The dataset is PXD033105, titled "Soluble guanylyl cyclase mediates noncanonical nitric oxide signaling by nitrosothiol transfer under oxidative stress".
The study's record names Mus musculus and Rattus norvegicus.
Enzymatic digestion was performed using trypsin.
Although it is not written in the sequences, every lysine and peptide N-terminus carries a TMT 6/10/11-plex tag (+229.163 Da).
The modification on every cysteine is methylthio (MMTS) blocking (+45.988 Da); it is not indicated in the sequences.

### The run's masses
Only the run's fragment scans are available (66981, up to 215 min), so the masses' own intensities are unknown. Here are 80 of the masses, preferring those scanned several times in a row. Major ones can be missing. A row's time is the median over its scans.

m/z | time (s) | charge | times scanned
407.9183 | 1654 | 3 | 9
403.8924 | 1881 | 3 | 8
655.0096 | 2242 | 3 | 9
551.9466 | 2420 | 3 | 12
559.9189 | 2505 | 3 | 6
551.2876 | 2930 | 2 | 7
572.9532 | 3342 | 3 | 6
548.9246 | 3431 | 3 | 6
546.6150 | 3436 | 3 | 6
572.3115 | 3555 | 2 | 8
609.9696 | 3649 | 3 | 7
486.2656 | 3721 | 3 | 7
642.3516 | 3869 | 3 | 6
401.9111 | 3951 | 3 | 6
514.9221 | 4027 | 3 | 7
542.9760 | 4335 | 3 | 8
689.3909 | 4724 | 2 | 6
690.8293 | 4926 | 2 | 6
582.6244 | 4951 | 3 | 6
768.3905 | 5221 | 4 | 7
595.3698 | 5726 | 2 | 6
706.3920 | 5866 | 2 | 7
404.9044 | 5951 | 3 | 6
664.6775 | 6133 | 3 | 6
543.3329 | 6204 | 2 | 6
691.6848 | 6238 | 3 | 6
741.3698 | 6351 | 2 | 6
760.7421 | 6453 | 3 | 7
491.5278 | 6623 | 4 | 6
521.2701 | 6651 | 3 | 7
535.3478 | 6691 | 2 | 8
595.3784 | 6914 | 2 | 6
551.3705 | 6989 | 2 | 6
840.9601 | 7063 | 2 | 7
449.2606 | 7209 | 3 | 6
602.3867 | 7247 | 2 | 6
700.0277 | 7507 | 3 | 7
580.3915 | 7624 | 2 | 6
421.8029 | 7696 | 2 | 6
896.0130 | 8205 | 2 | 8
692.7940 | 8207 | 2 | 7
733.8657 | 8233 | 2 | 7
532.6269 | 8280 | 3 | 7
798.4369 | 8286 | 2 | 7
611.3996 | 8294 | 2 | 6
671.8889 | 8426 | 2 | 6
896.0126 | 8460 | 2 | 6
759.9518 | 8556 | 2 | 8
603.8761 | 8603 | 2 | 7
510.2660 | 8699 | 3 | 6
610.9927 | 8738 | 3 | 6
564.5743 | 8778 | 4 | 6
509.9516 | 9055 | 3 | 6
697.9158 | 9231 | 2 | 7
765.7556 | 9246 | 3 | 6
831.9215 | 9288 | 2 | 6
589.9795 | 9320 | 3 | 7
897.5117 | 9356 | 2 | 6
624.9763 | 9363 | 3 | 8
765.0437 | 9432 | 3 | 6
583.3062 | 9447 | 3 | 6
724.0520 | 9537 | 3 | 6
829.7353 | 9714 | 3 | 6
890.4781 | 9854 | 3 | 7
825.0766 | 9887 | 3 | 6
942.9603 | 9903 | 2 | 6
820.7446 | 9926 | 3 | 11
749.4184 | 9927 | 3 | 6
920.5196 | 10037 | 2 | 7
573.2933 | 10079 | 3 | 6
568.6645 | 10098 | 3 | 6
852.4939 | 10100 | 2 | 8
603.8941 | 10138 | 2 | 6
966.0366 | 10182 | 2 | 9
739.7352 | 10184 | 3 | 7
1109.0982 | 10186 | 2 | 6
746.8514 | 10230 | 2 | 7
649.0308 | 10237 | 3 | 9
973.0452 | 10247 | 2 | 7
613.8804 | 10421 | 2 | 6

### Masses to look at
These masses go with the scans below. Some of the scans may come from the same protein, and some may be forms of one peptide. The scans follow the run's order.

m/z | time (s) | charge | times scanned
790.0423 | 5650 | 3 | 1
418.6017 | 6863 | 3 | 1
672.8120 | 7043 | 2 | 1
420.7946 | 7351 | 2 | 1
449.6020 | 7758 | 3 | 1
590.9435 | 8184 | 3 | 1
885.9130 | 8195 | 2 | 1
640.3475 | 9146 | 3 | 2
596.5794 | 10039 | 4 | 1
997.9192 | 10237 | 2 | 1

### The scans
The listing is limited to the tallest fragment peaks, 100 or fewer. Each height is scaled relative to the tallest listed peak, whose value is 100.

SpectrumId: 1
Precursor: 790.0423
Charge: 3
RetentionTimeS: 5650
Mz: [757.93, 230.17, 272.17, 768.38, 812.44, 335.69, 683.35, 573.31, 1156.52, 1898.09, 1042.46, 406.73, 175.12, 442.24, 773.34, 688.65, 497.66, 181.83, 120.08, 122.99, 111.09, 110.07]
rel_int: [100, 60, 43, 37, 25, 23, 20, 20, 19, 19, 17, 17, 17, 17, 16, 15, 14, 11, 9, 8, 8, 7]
First choice: GAASGPAAAEEAGSEEAGPAGEPR
Certainty: fairly confident, 90%
Lower-ranked matches: none close
Assignments:
175.12 y1
272.17 y2
683.35 y7
1156.52 y12
573.31 b5
812.44 b8
230.17 intact tag

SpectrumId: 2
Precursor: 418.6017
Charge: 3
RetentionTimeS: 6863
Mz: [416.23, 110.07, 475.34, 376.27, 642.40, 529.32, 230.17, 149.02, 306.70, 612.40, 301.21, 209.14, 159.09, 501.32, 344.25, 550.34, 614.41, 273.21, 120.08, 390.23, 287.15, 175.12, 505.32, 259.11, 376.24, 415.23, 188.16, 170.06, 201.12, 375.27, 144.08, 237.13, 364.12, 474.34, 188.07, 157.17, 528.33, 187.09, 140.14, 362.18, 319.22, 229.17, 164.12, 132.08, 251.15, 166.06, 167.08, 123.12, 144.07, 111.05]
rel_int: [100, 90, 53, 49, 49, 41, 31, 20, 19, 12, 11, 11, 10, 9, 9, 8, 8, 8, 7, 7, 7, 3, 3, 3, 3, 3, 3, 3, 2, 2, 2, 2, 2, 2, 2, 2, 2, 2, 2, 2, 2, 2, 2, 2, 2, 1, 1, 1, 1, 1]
First choice: ADLLHVK
Certainty: confident, 99%
Lower-ranked matches: none close
Assignments:
376.27 y1
475.34 y2
612.40 y3
306.70 y3++
301.21 b1
416.23 b2
529.32 b3
642.40 b4
390.23 b5++
273.21 a1
501.32 a3
614.41 a4
209.14 HV-CO internal
237.13 HV internal
251.15 LH internal
110.07 imm(H)
230.17 intact tag

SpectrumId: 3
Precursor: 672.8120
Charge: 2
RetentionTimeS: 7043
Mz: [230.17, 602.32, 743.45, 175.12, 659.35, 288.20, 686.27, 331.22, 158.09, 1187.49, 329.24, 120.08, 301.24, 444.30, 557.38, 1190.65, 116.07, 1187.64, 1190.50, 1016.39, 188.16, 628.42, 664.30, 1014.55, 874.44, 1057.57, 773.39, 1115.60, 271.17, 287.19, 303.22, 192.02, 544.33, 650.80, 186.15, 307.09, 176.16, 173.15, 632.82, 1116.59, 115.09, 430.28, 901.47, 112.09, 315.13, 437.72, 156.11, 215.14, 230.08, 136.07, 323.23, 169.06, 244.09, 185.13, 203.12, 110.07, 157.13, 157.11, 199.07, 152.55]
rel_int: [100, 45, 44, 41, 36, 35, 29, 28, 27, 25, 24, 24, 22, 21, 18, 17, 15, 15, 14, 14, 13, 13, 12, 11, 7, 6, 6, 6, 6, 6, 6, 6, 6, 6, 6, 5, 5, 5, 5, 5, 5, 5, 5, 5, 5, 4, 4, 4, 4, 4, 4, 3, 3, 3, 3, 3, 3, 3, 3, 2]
First choice: VTNDNTFCR
Certainty: confident, 99%
Lower-ranked matches: none close
Assignments:
175.12 y1
686.27 y5
1016.39 y8
329.24 b1
430.28 b2
544.33 b3
659.35 b4
773.39 b5
874.44 b6
157.11 y1-H2O
158.09 y1-NH3
307.09 y2-NH3
301.24 a1
664.30 precursor-NH3++
112.09 imm(R-NH3)
120.08 imm(F)
230.17 intact tag
Probably mixed in: TLLADQGEIR [z=2] - y2 288.20, b2 444.30, b3 557.38, y5 602.32, b4 628.42, b5 743.45, y8 901.47, y9 1014.55, b8 1057.57

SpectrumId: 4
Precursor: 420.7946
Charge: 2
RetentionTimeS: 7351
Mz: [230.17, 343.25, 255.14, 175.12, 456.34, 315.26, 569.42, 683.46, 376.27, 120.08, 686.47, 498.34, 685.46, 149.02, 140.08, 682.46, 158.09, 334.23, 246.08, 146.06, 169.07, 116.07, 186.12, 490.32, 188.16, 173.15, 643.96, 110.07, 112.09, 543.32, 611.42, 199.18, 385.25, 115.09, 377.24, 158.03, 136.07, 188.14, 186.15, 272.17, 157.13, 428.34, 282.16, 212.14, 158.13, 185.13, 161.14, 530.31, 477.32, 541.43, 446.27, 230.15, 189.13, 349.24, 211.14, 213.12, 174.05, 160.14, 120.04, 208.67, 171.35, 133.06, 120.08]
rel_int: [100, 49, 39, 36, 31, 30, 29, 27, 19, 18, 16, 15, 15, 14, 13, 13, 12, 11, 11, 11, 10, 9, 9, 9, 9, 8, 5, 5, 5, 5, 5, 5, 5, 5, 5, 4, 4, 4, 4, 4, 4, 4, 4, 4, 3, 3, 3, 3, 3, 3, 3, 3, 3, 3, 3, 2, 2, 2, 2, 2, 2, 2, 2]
First choice: no reliable match

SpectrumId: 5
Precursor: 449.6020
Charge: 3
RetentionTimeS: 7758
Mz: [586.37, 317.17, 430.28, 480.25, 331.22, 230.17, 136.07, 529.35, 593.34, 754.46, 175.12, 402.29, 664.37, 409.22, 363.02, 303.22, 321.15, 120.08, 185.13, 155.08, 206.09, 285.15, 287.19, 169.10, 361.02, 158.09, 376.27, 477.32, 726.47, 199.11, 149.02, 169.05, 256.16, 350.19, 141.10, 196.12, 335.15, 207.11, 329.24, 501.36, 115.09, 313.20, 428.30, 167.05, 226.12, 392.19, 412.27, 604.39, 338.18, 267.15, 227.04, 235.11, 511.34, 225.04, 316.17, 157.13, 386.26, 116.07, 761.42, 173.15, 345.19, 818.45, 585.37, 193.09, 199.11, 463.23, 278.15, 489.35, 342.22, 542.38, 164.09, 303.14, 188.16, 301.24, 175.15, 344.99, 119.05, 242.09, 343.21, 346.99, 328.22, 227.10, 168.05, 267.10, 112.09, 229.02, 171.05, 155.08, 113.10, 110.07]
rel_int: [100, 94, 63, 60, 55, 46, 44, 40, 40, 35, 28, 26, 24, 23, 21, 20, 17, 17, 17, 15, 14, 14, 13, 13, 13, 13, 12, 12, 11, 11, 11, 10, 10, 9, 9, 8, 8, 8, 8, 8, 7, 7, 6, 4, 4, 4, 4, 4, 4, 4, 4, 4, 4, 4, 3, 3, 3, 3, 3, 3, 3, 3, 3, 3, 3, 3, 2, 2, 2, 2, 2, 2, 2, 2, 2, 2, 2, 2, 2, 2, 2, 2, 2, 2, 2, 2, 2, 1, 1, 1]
First choice: TVVGPALAAYR
Certainty: confident, 99%
Lower-ranked matches: none close
Assignments:
175.12 y1
338.18 y2
409.22 y3
480.25 y4
593.34 y5
664.37 y6
761.42 y7
818.45 y8
331.22 b1
430.28 b2
529.35 b3
586.37 b4
754.46 b6
158.09 y1-NH3
321.15 y2-NH3
392.19 y3-NH3
463.23 y4-NH3
412.27 b2-H2O
511.34 b3-H2O
303.22 a1
402.29 a2
501.36 a3
726.47 a6
141.10 PA-CO internal
155.08 GP internal
157.13 AL-CO internal
169.10 PA internal
185.13 AL internal
207.11 AY-CO internal
226.12 GPA internal
235.11 AY internal
256.16 VVG internal
112.09 imm(R-NH3)
136.07 imm(Y)
230.17 intact tag

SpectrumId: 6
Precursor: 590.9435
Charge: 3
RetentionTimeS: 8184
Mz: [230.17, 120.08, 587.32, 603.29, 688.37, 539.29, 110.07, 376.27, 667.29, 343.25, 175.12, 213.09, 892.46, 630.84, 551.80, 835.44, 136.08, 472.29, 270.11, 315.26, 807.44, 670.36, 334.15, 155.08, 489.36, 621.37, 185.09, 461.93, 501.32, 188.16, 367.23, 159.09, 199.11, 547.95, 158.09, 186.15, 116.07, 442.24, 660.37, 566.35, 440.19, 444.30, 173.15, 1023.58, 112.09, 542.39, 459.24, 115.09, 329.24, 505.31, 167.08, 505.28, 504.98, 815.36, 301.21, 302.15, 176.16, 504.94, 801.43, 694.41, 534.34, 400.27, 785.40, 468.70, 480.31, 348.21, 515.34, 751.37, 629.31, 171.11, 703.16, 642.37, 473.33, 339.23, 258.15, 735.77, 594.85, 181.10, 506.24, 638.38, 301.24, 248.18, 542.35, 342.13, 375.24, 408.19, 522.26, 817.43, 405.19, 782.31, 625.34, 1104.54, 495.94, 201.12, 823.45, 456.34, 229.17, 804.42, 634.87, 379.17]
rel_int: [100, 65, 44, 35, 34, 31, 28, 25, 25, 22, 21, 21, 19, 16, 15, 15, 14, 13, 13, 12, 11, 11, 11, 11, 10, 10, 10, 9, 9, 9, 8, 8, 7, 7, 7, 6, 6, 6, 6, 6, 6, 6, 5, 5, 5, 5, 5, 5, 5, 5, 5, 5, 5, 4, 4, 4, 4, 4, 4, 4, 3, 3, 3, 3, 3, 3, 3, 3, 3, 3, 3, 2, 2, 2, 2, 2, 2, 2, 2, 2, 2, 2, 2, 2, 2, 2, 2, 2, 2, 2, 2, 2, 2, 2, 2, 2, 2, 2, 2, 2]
First choice: LEDTFGPDPTM[+15.9949]M[+15.9949]R
Certainty: confident, 99%
Lower-ranked matches: none close
Assignments:
175.12 y1
667.29 y5
334.15 y5++
782.31 y6
440.19 y7++
468.70 y8++
343.25 b1
472.29 b2
587.32 b3
688.37 b4
835.44 b5
892.46 b6
1104.54 b8
158.09 y1-NH3
258.15 y2-CH4SO
405.19 y3-CH4SO
506.24 y4-CH4SO
603.29 y5-CH4SO
302.15 y5-CH4SO++
815.36 y7-CH4SO
408.19 y7-CH4SO++
670.36 b4-H2O
817.43 b5-H2O
315.26 a1
444.30 a2
660.37 a4
807.44 a5
270.11 GPD internal
112.09 imm(R-NH3)
120.08 imm(F)
230.17 intact tag

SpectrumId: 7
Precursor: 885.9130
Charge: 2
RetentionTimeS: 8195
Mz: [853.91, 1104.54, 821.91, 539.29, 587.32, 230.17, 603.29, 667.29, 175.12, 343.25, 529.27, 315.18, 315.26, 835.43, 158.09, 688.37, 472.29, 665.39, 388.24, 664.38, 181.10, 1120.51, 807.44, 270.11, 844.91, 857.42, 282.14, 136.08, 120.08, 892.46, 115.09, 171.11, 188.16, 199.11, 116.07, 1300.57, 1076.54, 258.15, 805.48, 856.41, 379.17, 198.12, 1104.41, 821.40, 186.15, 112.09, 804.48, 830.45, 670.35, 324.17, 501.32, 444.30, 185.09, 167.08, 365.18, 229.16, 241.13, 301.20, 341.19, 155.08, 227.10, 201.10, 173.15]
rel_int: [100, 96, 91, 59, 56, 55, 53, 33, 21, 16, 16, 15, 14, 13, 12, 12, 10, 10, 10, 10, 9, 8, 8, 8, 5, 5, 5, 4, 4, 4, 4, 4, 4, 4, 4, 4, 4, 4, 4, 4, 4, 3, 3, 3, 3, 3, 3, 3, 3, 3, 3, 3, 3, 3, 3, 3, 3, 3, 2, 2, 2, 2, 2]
Same neutral mass as scan 6, at another charge and at about the same time. Recurring here: scan 6's b2, b3, b4, b5, b6, b8, y1 and y5.
First choice: LEDTFGPDPTM[+15.9949]M[+15.9949]R
Certainty: confident, 99%
Lower-ranked matches: none close
Assignments:
175.12 y1
667.29 y5
343.25 b1
472.29 b2
587.32 b3
688.37 b4
835.43 b5
892.46 b6
1104.54 b8
158.09 y1-NH3
258.15 y2-CH4SO
603.29 y5-CH4SO
1120.51 y10-CH4SO
670.35 b4-H2O
315.26 a1
444.30 a2
807.44 a5
1076.54 a8
853.91 precursor-CH4SO++
270.11 GPD internal
112.09 imm(R-NH3)
120.08 imm(F)
230.17 intact tag

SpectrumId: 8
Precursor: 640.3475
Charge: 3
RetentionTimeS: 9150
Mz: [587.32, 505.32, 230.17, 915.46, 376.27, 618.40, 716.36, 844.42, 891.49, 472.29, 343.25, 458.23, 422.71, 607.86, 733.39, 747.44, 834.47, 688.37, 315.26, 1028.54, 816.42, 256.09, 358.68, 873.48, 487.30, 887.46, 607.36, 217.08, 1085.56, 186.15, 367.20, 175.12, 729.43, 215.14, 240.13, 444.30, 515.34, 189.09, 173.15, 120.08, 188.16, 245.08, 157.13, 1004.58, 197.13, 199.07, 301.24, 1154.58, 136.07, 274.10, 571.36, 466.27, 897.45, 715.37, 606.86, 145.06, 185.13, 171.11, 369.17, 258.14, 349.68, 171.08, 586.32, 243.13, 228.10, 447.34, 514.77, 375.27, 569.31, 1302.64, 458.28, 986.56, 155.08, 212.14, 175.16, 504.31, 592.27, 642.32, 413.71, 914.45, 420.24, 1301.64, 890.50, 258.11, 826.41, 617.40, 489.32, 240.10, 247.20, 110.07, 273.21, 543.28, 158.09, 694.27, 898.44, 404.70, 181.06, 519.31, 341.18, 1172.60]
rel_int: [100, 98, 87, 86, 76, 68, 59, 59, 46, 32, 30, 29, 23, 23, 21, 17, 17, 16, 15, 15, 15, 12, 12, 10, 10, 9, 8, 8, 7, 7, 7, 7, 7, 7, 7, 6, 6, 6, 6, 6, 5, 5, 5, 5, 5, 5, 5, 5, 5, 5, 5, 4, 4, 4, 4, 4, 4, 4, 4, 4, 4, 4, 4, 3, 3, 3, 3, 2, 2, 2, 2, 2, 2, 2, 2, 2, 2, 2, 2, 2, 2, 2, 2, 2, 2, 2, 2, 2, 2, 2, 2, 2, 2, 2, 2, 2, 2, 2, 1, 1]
First choice: unidentified

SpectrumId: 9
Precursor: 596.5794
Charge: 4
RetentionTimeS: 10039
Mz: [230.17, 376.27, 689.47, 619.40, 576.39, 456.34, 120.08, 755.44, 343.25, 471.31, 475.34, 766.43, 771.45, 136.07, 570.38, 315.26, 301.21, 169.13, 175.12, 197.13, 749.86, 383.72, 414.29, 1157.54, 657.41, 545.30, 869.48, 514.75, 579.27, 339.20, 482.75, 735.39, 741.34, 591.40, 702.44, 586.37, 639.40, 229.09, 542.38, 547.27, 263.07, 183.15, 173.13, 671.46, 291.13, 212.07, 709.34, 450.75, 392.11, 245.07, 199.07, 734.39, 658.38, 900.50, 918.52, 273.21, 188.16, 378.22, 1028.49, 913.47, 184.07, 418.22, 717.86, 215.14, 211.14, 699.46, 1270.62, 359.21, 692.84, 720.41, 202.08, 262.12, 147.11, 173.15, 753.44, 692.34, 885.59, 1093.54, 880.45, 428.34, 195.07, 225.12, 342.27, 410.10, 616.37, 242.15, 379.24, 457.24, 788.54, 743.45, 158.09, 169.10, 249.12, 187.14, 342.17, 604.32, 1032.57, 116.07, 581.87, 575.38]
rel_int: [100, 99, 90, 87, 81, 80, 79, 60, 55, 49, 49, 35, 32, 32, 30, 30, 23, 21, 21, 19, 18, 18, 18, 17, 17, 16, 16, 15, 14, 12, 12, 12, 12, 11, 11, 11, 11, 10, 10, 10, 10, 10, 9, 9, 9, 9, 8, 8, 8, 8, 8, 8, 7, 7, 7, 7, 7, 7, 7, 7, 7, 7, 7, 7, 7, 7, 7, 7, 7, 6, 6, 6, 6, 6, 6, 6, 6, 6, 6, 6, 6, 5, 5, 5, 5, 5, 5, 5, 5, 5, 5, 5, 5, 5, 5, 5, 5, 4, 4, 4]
First choice: ILYM[+15.9949]M[+15.9949]DEINNPVLTVK
Certainty: confident, 99%
Lower-ranked matches: none close
Assignments:
376.27 y1
475.34 y2
576.39 y3
689.47 y4
788.54 y5
885.59 y6
343.25 b1
456.34 b2
619.40 b3
766.43 b4
913.47 b5
1028.49 b6
1157.54 b7
1270.62 b8
671.46 y4-H2O
702.44 b4-CH4SO
1093.54 b7-CH4SO
315.26 a1
428.34 a2
591.40 a3
169.13 PV-CO internal
187.14 LT-CO internal
197.13 PV internal
215.14 LT internal
229.09 NN internal
245.07 DE internal
263.07 M[+15.9949]D internal
342.17 INN internal
392.11 M[+15.9949]DE internal
410.10 M[+15.9949]M[+15.9949]D internal
136.07 imm(Y)
230.17 intact tag

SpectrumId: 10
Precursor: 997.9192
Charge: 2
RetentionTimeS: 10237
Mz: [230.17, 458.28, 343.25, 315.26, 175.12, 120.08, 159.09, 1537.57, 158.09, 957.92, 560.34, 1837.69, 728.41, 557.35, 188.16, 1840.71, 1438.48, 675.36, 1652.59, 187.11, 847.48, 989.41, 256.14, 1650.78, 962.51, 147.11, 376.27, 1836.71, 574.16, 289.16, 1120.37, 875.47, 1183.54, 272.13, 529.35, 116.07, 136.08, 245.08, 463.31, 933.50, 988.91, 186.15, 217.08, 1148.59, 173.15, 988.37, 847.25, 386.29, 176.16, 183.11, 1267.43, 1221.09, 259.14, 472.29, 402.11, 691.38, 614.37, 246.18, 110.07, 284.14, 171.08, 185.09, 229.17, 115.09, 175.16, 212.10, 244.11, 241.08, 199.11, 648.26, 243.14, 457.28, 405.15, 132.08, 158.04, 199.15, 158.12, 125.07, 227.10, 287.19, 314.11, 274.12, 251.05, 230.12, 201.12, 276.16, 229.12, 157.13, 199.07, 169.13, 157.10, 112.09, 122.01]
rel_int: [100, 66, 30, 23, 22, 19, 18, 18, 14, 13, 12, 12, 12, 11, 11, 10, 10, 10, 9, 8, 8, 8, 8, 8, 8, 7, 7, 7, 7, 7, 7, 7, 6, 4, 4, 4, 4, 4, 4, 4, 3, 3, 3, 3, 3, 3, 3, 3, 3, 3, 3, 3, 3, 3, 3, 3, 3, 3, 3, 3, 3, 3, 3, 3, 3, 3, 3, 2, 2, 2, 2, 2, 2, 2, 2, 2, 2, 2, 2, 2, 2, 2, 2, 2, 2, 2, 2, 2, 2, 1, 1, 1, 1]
First choice: LDVGNFSWGSECCTR
Certainty: confident, 99%
Lower-ranked matches: none close
Assignments:
175.12 y1
276.16 y2
574.16 y4
847.25 y7
1120.37 y9
1267.43 y10
1438.48 y12
1537.57 y13
1652.59 y14
343.25 b1
458.28 b2
557.35 b3
614.37 b4
728.41 b5
875.47 b6
962.51 b7
1148.59 b8
158.09 y1-NH3
259.14 y2-NH3
315.26 a1
529.35 a3
847.48 a6
988.91 precursor-H2O++
989.41 precursor-NH3++
157.10 VG internal
199.07 SE-H2O internal
217.08 SE internal
244.11 WG internal
251.05 CT internal
274.12 SW internal
112.09 imm(R-NH3)
120.08 imm(F)
159.09 imm(W)
230.17 intact tag

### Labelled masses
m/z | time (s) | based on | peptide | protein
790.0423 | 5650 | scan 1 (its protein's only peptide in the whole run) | GAASGPAAAEEAGSEEAGPAGEPR | Hcn2 (rests on one peptide)
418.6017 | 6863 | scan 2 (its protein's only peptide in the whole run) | ADLLHVK | Rasl11b (rests on one peptide)
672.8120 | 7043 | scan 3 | VTNDNTFCR | Ccn2
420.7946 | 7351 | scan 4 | unknown | -
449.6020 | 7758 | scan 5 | TVVGPALAAYR | Ccn2
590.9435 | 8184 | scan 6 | LEDTFGPDPTM[+15.9949]M[+15.9949]R | Ccn2
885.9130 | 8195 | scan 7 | LEDTFGPDPTM[+15.9949]M[+15.9949]R | Ccn2
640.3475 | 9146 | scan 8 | unknown | -
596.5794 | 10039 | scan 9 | ILYM[+15.9949]M[+15.9949]DEINNPVLTVK | Mt-co2 (or a close relative)
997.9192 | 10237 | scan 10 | LDVGNFSWGSECCTR | Rps8

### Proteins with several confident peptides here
- Scans 3, 5, 6 and 7: 3 peptides of CCN family member 2 (Ccn2, Q9R1E9, Rattus norvegicus). These scans cover residues 171-194 and 219-227 of its 347 residues.